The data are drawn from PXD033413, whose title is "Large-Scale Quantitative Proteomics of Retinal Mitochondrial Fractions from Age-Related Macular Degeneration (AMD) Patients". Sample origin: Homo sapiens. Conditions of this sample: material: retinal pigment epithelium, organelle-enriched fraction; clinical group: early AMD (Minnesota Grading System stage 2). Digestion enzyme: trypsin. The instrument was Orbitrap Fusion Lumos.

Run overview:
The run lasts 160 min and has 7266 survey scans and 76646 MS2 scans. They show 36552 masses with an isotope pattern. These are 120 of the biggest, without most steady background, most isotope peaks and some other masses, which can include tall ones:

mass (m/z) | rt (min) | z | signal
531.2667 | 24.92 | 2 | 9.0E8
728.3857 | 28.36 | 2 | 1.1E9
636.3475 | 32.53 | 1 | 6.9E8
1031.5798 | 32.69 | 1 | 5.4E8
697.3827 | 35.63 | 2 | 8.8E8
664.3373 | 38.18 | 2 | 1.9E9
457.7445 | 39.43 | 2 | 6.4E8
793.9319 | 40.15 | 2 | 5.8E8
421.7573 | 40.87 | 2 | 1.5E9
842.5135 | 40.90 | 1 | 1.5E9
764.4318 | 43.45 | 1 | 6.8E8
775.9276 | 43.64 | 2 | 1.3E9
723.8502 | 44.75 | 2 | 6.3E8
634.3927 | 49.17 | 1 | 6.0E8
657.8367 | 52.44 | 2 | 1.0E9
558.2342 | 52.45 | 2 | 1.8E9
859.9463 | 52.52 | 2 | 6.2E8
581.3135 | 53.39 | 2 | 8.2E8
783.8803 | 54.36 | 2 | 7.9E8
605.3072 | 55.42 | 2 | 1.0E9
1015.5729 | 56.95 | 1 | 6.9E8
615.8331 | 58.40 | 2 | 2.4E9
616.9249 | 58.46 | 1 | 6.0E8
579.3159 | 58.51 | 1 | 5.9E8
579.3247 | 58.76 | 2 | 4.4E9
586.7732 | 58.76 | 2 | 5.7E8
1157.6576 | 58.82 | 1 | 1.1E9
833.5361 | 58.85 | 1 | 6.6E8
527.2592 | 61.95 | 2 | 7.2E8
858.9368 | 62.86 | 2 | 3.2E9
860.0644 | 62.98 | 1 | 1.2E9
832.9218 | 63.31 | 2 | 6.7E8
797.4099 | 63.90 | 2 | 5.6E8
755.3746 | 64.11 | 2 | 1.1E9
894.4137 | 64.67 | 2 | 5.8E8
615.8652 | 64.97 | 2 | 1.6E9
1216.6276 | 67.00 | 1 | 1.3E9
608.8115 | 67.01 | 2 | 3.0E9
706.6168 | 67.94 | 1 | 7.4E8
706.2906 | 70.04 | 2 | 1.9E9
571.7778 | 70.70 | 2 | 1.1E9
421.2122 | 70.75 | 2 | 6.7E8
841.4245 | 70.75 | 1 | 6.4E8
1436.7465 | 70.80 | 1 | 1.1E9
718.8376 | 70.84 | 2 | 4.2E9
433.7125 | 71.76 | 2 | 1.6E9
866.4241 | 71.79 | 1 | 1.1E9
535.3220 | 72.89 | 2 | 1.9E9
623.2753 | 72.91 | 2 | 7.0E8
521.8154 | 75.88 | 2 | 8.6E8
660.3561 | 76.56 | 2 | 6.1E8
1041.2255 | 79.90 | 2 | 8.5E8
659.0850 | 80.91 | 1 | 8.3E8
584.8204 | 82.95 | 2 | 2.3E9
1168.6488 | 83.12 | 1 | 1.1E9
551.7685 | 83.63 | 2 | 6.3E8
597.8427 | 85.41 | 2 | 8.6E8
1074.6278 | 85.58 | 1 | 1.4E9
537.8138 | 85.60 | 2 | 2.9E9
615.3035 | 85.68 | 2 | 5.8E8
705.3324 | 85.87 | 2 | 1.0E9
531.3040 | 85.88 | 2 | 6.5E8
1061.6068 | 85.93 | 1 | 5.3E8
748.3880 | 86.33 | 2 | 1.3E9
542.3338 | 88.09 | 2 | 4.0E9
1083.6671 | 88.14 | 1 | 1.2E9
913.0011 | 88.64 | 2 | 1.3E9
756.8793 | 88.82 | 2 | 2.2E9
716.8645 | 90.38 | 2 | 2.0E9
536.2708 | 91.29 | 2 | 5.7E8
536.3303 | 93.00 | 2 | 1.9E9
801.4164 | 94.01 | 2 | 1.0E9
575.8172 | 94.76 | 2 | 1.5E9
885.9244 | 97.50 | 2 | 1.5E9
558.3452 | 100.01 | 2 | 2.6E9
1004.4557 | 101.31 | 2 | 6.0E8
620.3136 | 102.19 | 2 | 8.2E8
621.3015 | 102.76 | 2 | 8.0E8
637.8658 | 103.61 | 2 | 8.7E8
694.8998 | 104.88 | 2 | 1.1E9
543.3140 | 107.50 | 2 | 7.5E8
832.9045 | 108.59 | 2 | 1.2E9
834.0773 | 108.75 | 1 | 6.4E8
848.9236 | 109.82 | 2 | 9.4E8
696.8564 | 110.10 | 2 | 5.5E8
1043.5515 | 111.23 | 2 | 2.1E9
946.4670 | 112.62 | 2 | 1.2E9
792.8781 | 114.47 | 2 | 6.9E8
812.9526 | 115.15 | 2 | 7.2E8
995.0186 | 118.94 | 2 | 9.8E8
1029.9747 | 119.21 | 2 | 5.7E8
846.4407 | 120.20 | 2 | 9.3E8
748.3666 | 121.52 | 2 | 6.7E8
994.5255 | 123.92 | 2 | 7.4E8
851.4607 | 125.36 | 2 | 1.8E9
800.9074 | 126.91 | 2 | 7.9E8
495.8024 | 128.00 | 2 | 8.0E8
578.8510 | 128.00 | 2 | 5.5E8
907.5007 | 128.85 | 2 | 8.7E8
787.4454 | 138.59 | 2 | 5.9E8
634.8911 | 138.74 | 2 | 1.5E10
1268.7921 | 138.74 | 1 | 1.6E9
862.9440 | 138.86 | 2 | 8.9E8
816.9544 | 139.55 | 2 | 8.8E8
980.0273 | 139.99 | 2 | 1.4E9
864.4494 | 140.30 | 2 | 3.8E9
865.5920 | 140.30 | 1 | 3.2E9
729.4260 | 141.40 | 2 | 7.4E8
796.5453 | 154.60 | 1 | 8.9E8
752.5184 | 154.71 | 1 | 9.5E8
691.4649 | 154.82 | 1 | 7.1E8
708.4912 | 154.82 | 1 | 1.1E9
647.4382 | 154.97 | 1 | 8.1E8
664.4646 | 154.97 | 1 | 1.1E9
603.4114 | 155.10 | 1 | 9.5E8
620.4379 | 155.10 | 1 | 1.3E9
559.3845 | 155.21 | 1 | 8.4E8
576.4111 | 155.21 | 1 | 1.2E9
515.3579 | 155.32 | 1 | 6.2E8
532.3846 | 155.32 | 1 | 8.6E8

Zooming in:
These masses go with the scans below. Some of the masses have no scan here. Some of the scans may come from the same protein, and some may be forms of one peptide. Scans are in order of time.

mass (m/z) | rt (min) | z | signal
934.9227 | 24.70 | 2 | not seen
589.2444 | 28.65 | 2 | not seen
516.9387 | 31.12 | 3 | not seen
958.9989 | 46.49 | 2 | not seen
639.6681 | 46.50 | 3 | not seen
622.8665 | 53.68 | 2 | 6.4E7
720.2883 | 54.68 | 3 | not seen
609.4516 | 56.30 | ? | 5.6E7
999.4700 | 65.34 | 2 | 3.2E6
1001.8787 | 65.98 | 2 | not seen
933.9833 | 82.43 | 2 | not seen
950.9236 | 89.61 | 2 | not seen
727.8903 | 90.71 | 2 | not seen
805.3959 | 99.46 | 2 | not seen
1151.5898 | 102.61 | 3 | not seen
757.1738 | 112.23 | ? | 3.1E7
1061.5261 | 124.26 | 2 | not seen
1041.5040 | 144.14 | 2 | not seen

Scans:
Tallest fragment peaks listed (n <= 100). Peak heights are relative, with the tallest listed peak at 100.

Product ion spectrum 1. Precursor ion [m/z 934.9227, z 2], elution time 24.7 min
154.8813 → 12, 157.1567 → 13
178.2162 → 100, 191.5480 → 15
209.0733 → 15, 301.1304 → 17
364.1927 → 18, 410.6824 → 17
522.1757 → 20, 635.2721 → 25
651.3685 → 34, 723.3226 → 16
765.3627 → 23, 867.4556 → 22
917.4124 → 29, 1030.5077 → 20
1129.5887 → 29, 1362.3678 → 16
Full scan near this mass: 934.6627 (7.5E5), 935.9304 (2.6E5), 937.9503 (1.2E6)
Best hit: GYTSDSEVYTDHGRPGK
Probability correct: 90%
Competing matches: n/a
Peak assignments: 651.3685 (y6+), 765.3627 (y14-H2O++), 867.4556 (y8+), 1030.5077 (y9+), 1129.5887 (y10+)

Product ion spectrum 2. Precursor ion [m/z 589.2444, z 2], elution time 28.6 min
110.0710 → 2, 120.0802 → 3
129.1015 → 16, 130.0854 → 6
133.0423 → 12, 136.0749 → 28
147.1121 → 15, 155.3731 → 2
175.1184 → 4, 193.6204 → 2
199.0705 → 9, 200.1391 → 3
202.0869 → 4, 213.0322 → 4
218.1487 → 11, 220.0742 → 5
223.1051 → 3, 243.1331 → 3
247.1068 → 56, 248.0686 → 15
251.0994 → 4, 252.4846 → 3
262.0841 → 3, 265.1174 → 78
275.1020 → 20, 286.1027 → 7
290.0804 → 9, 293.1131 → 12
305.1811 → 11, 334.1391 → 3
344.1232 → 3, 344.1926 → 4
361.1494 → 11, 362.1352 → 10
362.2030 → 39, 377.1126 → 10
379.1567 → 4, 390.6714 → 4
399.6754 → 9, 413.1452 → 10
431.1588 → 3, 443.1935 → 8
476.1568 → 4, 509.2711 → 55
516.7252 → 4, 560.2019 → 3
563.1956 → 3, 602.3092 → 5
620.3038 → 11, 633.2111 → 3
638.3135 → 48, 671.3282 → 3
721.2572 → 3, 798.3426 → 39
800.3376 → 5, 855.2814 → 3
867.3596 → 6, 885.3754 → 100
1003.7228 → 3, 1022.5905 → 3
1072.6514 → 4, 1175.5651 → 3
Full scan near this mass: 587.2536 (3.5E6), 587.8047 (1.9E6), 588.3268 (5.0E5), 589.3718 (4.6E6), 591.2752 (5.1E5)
Best hit: EYSC(cam)EFGSAK
Probability correct: 99%
Competing matches: n/a
Peak assignments: 120.0802 (imm(F)), 129.1015 (y1-H2O+), 130.0854 (y1-NH3+), 133.0423 (imm(C(cam))), 136.0749 (imm(Y)), 147.1121 (y1+), 200.1391 (y2-H2O+), 218.1487 (y2+), 220.0742 (SC(cam)-CO internal), 248.0686 (SC(cam) internal), 262.0841 (C(cam)E-CO internal), 265.1174 (a2+), 275.1020 (b2-H2O+), 290.0804 (C(cam)E internal), 293.1131 (b2+), 305.1811 (y3+), 334.1391 (EFG internal), 344.1926 (y4-H2O+), 362.1352 (b3-H2O+), 362.2030 (y4+), 377.1126 (SC(cam)E internal), 390.6714 (y7-H2O++), 399.6754 (y7++), 443.1935 (y8++), 509.2711 (y5+), 620.3038 (y6-H2O+), 638.3135 (y6+), 798.3426 (y7+), 867.3596 (y8-H2O+), 885.3754 (y8+)

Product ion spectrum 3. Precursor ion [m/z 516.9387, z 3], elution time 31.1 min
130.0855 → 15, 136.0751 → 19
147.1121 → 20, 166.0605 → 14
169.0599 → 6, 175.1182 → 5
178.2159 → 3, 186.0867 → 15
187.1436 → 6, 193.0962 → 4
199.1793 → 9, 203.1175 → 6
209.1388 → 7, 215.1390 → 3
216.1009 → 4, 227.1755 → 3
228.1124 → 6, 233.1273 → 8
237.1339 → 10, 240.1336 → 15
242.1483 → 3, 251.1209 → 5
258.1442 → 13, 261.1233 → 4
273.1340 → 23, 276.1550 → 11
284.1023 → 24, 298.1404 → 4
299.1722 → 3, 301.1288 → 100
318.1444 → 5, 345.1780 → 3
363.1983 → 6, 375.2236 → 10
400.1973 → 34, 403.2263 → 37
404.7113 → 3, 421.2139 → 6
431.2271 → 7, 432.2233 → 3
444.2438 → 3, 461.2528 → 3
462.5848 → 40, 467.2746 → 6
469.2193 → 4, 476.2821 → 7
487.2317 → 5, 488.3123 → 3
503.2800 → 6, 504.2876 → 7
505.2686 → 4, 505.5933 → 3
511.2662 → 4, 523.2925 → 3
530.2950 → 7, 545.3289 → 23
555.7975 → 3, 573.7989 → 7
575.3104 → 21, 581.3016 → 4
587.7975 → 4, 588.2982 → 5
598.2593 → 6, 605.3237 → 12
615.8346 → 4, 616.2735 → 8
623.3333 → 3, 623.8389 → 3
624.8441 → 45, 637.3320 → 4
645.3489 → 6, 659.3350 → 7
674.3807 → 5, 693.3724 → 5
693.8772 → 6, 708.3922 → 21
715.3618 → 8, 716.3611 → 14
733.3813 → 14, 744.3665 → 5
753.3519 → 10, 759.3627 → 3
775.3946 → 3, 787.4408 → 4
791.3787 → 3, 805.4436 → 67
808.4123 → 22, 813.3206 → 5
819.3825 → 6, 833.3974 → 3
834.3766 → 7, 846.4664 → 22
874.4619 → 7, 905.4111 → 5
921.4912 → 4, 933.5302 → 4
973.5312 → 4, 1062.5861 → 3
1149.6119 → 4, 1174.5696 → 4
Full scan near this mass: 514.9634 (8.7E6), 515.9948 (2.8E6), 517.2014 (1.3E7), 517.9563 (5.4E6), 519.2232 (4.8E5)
Best hit: YHVSEKPYGIVEK
Probability correct: 99%
Competing matches: n/a
Peak assignments: 130.0855 (y1-NH3+), 136.0751 (imm(Y)), 147.1121 (y1+), 209.1388 (HV-CO internal), 233.1273 (PY-CO internal), 237.1339 (HV internal), 258.1442 (y2-H2O+), 261.1233 (PY internal), 273.1340 (a2+), 276.1550 (y2+), 301.1288 (b2+), 318.1444 (PYG internal), 345.1780 (SEK internal), 375.2236 (y3+), 400.1973 (b3+), 403.2263 (y7++), 421.2139 (b7++), 431.2271 (PYGI internal), 444.2438 (VSEK internal), 462.5848 (y12+++), 467.2746 (y8++), 469.2193 (b4-H2O+), 487.2317 (b4+), 488.3123 (y4+), 511.2662 (precursor-NH3+++), 530.2950 (PYGIV internal), 545.3289 (y5+), 575.3104 (y10++), 587.7975 (b10++), 588.2982 (b10++ isotope), 598.2593 (b5-H2O+), 615.8346 (y11-H2O++), 616.2735 (b5+), 624.8441 (y11++), 637.3320 (b11++), 659.3350 (PYGIVE internal), 693.3724 (y12++), 693.8772 (y12++ isotope), 708.3922 (y6+), 744.3665 (b6+), 787.4408 (y7-H2O+), 805.4436 (y7+), 1062.5861 (y9+), 1149.6119 (y10+)

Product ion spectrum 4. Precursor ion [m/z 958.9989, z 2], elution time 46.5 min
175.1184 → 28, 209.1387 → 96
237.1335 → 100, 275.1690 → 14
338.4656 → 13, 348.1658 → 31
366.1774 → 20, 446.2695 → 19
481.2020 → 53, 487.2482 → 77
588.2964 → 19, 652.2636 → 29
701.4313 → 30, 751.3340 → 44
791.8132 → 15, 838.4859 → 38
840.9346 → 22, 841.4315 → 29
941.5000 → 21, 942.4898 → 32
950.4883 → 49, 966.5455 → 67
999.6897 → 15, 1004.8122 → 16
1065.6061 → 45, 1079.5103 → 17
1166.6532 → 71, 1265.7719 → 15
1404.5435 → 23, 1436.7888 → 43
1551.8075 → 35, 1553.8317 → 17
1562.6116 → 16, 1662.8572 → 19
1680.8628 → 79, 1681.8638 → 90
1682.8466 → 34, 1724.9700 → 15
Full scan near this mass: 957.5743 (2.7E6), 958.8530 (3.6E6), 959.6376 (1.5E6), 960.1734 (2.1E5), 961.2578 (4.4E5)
Best hit: HVEDGNVTVQHAALSALR
Probability correct: 99%
Competing matches: n/a
Peak assignments: 175.1184 (y1+), 209.1387 (a2+), 237.1335 (b2+), 348.1658 (b3-H2O+), 366.1774 (b3+), 446.2695 (y4+), 481.2020 (b4+), 652.2636 (b6+), 701.4313 (y7+), 751.3340 (b7+), 838.4859 (y8+), 840.9346 (y16++), 841.4315 (y16++ isotope), 950.4883 (precursor-NH3++), 966.5455 (y9+), 1065.6061 (y10+), 1079.5103 (b10+), 1166.6532 (y11+), 1436.7888 (y14+), 1551.8075 (y15+), 1662.8572 (y16-H2O+), 1680.8628 (y16+), 1681.8638 (y16+ isotope)

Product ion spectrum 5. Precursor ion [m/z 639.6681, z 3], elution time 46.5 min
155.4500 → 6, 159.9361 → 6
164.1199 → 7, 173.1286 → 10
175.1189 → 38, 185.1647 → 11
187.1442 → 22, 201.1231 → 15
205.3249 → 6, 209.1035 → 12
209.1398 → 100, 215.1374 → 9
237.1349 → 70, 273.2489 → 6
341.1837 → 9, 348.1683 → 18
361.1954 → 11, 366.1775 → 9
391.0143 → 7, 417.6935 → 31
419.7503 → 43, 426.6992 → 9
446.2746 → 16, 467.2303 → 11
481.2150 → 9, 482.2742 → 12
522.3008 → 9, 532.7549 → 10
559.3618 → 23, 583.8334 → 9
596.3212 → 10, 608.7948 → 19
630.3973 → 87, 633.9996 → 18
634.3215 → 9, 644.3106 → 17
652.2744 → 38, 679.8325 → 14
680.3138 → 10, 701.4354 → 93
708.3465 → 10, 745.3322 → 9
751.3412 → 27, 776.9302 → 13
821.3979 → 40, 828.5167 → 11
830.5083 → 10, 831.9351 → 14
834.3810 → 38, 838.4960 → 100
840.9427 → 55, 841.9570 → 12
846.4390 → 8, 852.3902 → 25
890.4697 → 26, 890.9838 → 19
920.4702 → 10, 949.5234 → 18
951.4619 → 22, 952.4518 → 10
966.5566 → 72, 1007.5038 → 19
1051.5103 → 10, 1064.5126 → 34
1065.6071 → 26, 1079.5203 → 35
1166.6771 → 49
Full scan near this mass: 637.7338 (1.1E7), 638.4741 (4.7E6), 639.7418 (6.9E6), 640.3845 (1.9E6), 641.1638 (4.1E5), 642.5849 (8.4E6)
Same neutral mass as scan 4, in a different charge state and at about the same time. The peaks in common include that scan's b10+, y1+, y4+, y7+, y8+, y9+, y11+ and y16++.
Best hit: HVEDGNVTVQHAALSALR
Probability correct: 99%
Competing matches: n/a
Peak assignments: 173.1286 (VT-CO internal), 175.1189 (y1+), 201.1231 (VT internal), 209.1035 (HA internal), 209.1398 (a2+), 237.1349 (b2+), 348.1683 (b3-H2O+), 366.1775 (b3+), 417.6935 (b8-H2O++), 419.7503 (y8++), 426.6992 (b8++), 446.2746 (y4+), 467.2303 (b9-H2O++), 481.2150 (b4+), 559.3618 (y5+), 583.8334 (y11++), 608.7948 (b11++), 630.3973 (y6+), 633.9996 (precursor-NH3+++), 644.3106 (b12++), 652.2744 (b6+), 679.8325 (b13++), 701.4354 (y7+), 751.3412 (b7+), 831.9351 (y16-H2O++), 834.3810 (b8-H2O+), 838.4960 (y8+), 840.9427 (y16++), 852.3902 (b8+), 890.4697 (y17++), 949.5234 (y9-NH3+), 951.4619 (b9+), 966.5566 (y9+), 1079.5203 (b10+), 1166.6771 (y11+)

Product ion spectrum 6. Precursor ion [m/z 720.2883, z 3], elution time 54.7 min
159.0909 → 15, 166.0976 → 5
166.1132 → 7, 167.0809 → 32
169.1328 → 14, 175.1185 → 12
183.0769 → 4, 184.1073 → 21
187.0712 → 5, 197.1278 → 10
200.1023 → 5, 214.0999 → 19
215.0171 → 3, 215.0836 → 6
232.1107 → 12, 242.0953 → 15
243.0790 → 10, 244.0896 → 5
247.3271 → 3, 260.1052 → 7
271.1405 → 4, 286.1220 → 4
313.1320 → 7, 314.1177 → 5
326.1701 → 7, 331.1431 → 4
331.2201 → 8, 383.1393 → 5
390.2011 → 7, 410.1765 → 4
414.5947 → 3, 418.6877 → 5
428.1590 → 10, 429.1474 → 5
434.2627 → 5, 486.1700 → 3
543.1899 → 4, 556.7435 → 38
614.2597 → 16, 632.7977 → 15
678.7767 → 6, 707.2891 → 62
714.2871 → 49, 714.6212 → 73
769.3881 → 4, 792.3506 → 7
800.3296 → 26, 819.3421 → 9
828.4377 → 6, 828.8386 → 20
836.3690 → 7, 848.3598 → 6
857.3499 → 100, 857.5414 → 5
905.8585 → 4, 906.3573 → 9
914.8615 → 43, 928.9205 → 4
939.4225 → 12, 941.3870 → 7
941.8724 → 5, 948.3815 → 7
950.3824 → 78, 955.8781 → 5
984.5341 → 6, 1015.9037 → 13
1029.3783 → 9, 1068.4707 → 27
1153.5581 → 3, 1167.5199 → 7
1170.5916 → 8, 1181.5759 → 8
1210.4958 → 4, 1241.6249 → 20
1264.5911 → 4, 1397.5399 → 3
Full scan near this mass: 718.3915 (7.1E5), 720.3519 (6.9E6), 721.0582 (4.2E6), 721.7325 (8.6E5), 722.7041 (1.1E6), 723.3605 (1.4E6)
Best hit: QMADGGWGEDFESC(cam)EERR
Probability correct: 99%
Competing matches: n/a
Peak assignments: 159.0909 (imm(W)), 166.1132 (y2++), 175.1185 (y1+), 187.0712 (AD internal), 232.1107 (a2+), 242.0953 (b2-H2O+), 243.0790 (b2-NH3+), 260.1052 (b2+), 313.1320 (b3-H2O+), 314.1177 (b3-NH3+), 331.1431 (b3+), 331.2201 (y2+), 410.1765 (y6-NH3++), 418.6877 (y6++), 428.1590 (b4-H2O+), 429.1474 (b4-NH3+), 486.1700 (b5-NH3+), 543.1899 (b6-NH3+), 556.7435 (y8++), 614.2597 (y9++), 678.7767 (y10++), 707.2891 (y11++), 714.2871 (precursor-H2O+++), 714.6212 (precursor-NH3+++), 800.3296 (y12++), 819.3421 (y6-NH3+), 828.8386 (y13++), 836.3690 (y6+), 857.3499 (y14++), 905.8585 (y15-H2O++), 906.3573 (y15-NH3++), 914.8615 (y15++), 941.8724 (y16-NH3++), 948.3815 (y7-NH3+), 950.3824 (y16++), 1015.9037 (y17++), 1029.3783 (b10-H2O+)
Likely interfering peptide: SSPVEFEC(cam)INEK/2 at m/z 719.83, with 390.2011 (y3+), 792.3506 (y6+), 939.4225 (y7+), 1068.4707 (y8+), 1264.5911 (y10+)

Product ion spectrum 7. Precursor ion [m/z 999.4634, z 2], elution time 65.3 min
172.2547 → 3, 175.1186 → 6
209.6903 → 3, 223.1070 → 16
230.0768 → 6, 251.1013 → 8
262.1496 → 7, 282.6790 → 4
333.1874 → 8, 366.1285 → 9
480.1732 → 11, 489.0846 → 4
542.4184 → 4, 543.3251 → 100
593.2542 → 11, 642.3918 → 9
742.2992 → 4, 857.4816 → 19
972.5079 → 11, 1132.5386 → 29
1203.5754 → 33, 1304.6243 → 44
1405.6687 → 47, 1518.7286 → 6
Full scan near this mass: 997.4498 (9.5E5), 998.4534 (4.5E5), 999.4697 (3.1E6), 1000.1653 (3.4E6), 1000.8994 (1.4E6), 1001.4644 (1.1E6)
Best hit: SYDNLTTAC(cam)DNTVPLASR
Probability correct: 99%
Competing matches: n/a
Peak assignments: 175.1186 (y1+), 223.1070 (a2+), 230.0768 (DN internal), 251.1013 (b2+), 262.1496 (y2+), 333.1874 (y3+), 366.1285 (b3+), 480.1732 (b4+), 543.3251 (y5+), 593.2542 (b5+), 642.3918 (y6+), 857.4816 (y8+), 972.5079 (y9+), 1132.5386 (y10+), 1203.5754 (y11+), 1304.6243 (y12+), 1405.6687 (y13+)

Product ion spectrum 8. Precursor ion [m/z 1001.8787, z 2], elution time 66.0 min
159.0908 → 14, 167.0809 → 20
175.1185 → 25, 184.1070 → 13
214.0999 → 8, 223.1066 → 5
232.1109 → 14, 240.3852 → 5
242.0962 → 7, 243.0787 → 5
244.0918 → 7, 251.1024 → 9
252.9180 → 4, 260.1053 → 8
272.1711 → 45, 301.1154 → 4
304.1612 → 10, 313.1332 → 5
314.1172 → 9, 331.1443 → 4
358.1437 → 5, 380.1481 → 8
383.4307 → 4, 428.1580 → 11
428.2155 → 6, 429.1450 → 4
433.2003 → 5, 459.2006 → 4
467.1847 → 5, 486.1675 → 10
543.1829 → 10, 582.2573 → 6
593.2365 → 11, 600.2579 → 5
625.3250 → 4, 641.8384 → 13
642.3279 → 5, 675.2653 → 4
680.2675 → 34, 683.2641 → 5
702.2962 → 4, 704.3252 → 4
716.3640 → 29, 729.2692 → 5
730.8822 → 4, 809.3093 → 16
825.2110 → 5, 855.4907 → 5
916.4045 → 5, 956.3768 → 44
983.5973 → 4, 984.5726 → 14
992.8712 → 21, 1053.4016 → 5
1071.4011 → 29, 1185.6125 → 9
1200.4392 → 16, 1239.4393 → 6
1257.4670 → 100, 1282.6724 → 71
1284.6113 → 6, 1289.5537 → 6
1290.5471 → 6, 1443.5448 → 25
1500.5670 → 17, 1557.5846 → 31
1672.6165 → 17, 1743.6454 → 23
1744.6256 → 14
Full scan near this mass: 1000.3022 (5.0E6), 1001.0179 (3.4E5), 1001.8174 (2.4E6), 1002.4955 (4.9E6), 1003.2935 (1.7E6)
Relative to scan 6, this peptide measures about 156.10 Da lighter. The peaks in common include that scan's b2+, b3+ and y1+. Shifted by that mass: that scan's y6+ to 680.2675 (y5+ here).
Best hit: QMADGGWGEDFESC(cam)EER
Probability correct: 99%
Competing matches: n/a
Peak assignments: 159.0908 (imm(W)), 175.1185 (y1+), 232.1109 (a2+), 242.0962 (b2-H2O+), 243.0787 (b2-NH3+), 244.0918 (ADG internal), 260.1053 (b2+), 301.1154 (ADGG internal), 304.1612 (y2+), 313.1332 (b3-H2O+), 314.1172 (b3-NH3+), 331.1443 (b3+), 428.1580 (b4-H2O+), 429.1450 (b4-NH3+), 433.2003 (y3+), 486.1675 (b5-NH3+), 543.1829 (b6-NH3+), 593.2365 (y4+), 680.2675 (y5+), 729.2692 (b7-NH3+), 809.3093 (y6+), 956.3768 (y7+), 992.8712 (precursor-H2O++), 1053.4016 (y8-H2O+), 1071.4011 (y8+), 1200.4392 (y9+), 1257.4670 (y10+), 1443.5448 (y11+), 1500.5670 (y12+), 1557.5846 (y13+), 1672.6165 (y14+), 1743.6454 (y15+)

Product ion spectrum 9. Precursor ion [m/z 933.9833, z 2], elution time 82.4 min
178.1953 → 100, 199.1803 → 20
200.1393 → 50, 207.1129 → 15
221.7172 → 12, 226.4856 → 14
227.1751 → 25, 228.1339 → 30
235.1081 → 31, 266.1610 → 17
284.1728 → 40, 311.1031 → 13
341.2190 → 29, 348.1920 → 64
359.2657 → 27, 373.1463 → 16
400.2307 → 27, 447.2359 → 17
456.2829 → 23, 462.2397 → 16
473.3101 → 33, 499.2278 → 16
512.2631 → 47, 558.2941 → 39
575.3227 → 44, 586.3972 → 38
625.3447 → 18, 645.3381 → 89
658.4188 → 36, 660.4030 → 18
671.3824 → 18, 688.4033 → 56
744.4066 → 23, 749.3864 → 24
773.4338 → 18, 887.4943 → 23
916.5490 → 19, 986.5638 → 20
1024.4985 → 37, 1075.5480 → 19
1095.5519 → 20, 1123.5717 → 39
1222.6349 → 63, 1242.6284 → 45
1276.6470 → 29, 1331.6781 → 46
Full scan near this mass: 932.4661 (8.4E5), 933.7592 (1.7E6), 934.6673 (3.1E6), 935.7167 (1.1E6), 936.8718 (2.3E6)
Best hit: NIFHLFHDVVPTYHK
Probability correct: 99%
Competing matches: n/a
Peak assignments: 200.1393 (a2+), 228.1339 (b2+), 266.1610 (y2-H2O+), 284.1728 (y2+), 447.2359 (y3+), 499.2278 (FHDV internal), 512.2631 (b4+), 625.3447 (b5+), 645.3381 (y5+), 744.4066 (y6+), 1024.4985 (b8+), 1095.5519 (y9+), 1123.5717 (b9+), 1222.6349 (b10+), 1242.6284 (y10+)

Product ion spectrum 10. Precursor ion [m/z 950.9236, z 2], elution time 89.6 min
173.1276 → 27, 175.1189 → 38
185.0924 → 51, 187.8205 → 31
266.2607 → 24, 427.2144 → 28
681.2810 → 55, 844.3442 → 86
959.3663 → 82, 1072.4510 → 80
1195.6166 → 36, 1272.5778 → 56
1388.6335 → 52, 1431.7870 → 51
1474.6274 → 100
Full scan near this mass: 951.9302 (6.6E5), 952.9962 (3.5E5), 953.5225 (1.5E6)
Best hit: PSLESDSLLDYSC(cam)MQR
Probability correct: 99%
Competing matches: n/a
Peak assignments: 175.1189 (y1+), 185.0924 (b2+), 427.2144 (b4+), 681.2810 (y5+), 844.3442 (y6+), 959.3663 (y7+), 1072.4510 (y8+), 1272.5778 (y10+), 1474.6274 (y12+)

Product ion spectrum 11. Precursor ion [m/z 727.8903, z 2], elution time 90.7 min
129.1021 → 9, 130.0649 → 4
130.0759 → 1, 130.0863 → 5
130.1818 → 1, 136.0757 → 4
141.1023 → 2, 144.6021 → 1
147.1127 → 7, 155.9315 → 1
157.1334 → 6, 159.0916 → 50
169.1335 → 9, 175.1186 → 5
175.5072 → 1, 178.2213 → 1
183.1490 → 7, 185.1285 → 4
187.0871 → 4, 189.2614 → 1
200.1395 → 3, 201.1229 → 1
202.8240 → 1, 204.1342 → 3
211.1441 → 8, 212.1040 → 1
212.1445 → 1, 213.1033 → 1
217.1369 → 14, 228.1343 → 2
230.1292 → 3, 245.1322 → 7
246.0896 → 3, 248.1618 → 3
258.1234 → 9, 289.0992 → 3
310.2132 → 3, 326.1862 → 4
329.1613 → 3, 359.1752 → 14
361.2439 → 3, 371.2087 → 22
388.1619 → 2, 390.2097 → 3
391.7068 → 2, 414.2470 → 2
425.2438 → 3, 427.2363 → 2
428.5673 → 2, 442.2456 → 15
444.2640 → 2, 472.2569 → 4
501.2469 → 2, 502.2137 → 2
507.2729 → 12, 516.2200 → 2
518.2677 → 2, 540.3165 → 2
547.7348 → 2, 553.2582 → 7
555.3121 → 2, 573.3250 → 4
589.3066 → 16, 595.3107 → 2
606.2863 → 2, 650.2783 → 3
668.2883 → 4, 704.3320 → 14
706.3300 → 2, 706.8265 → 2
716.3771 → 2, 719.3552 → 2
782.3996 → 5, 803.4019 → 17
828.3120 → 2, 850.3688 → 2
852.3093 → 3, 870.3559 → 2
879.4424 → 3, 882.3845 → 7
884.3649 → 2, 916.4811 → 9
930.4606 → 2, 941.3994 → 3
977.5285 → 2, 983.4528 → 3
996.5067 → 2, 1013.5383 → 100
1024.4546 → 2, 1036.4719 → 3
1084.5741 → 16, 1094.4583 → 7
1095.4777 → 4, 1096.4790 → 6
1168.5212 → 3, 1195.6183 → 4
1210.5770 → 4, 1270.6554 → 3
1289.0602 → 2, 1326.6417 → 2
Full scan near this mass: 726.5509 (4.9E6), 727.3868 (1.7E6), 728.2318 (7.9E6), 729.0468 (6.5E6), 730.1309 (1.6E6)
Best hit: LAWAPLVDAQGSAR
Probability correct: 99%
Competing matches: n/a
Peak assignments: 157.1334 (a2+), 159.0916 (imm(W)), 175.1186 (y1+), 183.1490 (PL-CO internal), 185.1285 (b2+), 211.1441 (PL internal), 230.1292 (AW-CO internal), 258.1234 (AW internal), 310.2132 (PLV internal), 329.1613 (AWA internal), 371.2087 (b3+), 390.2097 (y4+), 414.2470 (a4+), 442.2456 (b4+), 501.2469 (y5-NH3+), 507.2729 (y10++), 518.2677 (y5+), 589.3066 (y6+), 704.3320 (y7+), 803.4019 (y8+), 916.4811 (y9+), 996.5067 (y10-NH3+), 1013.5383 (y10+), 1084.5741 (y11+), 1270.6554 (y12+)

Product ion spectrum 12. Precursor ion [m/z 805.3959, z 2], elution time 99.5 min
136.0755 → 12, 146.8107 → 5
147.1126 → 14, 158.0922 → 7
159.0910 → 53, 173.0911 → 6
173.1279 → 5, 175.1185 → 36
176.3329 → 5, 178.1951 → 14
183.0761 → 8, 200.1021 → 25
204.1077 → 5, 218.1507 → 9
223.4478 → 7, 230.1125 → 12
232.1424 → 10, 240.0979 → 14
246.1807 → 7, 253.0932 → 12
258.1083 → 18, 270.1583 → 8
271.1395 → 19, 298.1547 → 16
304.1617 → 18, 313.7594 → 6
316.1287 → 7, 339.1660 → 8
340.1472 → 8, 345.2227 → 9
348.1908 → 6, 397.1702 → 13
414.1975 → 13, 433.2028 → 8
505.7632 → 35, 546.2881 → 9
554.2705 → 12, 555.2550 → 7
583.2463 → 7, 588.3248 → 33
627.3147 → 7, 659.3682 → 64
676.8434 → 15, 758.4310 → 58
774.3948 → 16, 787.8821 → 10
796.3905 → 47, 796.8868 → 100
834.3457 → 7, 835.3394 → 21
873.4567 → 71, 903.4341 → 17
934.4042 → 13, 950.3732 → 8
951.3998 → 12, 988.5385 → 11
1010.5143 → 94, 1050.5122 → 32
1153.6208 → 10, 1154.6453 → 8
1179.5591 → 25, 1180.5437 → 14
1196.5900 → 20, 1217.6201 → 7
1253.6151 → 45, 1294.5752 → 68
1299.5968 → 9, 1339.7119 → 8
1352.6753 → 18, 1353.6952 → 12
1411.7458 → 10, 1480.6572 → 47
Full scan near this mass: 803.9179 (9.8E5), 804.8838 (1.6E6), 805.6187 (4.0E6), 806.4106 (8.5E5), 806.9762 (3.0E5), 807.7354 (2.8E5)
Best hit: QEVGWHDVAGWLGR
Probability correct: 99%
Competing matches: n/a
Peak assignments: 158.0922 (y1-NH3+), 159.0910 (imm(W)), 175.1185 (y1+), 230.1125 (a2+), 232.1424 (y2+), 240.0979 (b2-H2O+), 253.0932 (HD internal), 258.1083 (b2+), 339.1660 (b3-H2O+), 340.1472 (b3-NH3+), 345.2227 (y3+), 397.1702 (b4-NH3+), 414.1975 (b4+), 505.7632 (y9++), 583.2463 (b5-NH3+), 588.3248 (y5+), 627.3147 (y11++), 659.3682 (y6+), 676.8434 (y12++), 758.4310 (y7+), 796.3905 (precursor-H2O++), 796.8868 (precursor-NH3++), 834.3457 (b7-H2O+), 835.3394 (b7-NH3+), 873.4567 (y8+), 934.4042 (b8-NH3+), 1010.5143 (y9+), 1179.5591 (y10-NH3+), 1196.5900 (y10+), 1253.6151 (y11+), 1352.6753 (y12+)

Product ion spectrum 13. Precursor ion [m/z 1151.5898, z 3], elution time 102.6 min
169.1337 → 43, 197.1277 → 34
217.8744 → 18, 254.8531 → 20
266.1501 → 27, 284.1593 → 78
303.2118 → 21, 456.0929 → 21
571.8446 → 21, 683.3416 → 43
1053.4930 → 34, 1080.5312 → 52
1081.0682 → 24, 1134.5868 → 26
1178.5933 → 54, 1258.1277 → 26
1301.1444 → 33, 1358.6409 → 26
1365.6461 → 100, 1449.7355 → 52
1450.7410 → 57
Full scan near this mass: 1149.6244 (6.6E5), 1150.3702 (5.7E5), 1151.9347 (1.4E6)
Best hit: SALPVSPSISSAPVPVEIENLPQSPGTDQHDRK
Probability correct: 60%
Competing matches: n/a
Peak assignments: 169.1337 (PV-CO internal), 197.1277 (PV internal), 266.1501 (PVS-H2O internal), 284.1593 (PVS internal), 303.2118 (y2+), 1053.4930 (y9+), 1080.5312 (y19++), 1178.5933 (y21++), 1301.1444 (y24++), 1365.6461 (y12+), 1449.7355 (y27++)

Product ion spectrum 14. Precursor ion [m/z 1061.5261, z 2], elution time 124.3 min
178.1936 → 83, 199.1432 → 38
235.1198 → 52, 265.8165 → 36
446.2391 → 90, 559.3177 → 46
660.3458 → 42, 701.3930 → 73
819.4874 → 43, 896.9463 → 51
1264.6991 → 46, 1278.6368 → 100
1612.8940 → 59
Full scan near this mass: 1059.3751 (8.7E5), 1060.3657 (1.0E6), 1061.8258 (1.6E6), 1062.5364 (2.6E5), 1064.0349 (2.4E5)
Best hit: VVADLSC(cam)VGDEYIAALGGAGGK
Probability correct: 60%
Competing matches: n/a
Peak assignments: 199.1432 (b2+), 446.2391 (y6+), 559.3177 (y7+), 701.3930 (y9+), 1278.6368 (y14+)

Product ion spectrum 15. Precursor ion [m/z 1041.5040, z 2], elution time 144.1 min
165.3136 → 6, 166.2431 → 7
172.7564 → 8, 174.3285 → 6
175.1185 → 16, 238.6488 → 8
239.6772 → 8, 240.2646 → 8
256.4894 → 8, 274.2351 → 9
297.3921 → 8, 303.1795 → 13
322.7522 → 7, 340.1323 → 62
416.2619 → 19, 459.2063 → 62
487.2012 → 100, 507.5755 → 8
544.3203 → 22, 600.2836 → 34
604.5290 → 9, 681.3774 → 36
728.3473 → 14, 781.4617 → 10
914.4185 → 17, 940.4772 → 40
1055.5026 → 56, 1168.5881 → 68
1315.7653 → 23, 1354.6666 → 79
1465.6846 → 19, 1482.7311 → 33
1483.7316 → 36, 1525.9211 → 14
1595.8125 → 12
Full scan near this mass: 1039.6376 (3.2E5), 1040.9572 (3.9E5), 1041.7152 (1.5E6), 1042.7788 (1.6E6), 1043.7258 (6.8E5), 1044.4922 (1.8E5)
Best hit: C(pyrocam)PVFLQWLDC(cam)VHQLQR
Probability correct: 70%
Competing matches: n/a
Peak assignments: 175.1185 (y1+), 303.1795 (y2+), 340.1323 (b3+), 416.2619 (y3+), 459.2063 (a4+), 487.2012 (b4+), 544.3203 (y4+), 600.2836 (b5+), 681.3774 (y5+), 728.3473 (b6+), 914.4185 (b7+), 940.4772 (y7+), 1055.5026 (y8+), 1168.5881 (y9+), 1354.6666 (y10+), 1465.6846 (y11-NH3+), 1482.7311 (y11+), 1483.7316 (y11+ isotope), 1595.8125 (y12+)

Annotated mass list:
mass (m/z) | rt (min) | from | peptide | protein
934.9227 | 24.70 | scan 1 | GYTSDSEVYTDHGRPGK | GBF1
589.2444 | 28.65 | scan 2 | EYSC(cam)EFGSAK | SLC25A3
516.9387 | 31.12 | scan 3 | YHVSEKPYGIVEK | NDUFB6
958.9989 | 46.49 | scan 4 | HVEDGNVTVQHAALSALR | RAP1GDS1
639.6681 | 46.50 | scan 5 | HVEDGNVTVQHAALSALR | RAP1GDS1
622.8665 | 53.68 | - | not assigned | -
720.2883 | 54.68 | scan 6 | QMADGGWGEDFESC(cam)EERR | LSS
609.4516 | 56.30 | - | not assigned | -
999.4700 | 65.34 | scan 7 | SYDNLTTAC(cam)DNTVPLASR | MTMR3
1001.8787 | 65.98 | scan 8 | QMADGGWGEDFESC(cam)EER | LSS
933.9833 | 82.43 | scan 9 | NIFHLFHDVVPTYHK | ZW10
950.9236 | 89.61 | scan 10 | PSLESDSLLDYSC(cam)MQR | ATP6V0A2
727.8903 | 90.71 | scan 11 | LAWAPLVDAQGSAR | MFSD3
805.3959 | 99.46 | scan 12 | QEVGWHDVAGWLGR | PFKL
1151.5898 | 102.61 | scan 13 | SALPVSPSISSAPVPVEIENLPQSPGTDQHDRK (uncertain) | EPB41L5, if the peptide is right
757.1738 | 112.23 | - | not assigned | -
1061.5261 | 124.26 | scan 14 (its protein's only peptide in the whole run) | VVADLSC(cam)VGDEYIAALGGAGGK (uncertain) | MTG2, if the peptide is right (rests on one peptide)
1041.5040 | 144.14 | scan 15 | C(pyrocam)PVFLQWLDC(cam)VHQLQR (uncertain) | MTMR3, if the peptide is right

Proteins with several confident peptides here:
- Scans 6 and 8: 2 peptides of Lanosterol synthase (LSS, P48449). These scans cover residues 623-640 of its 732 residues.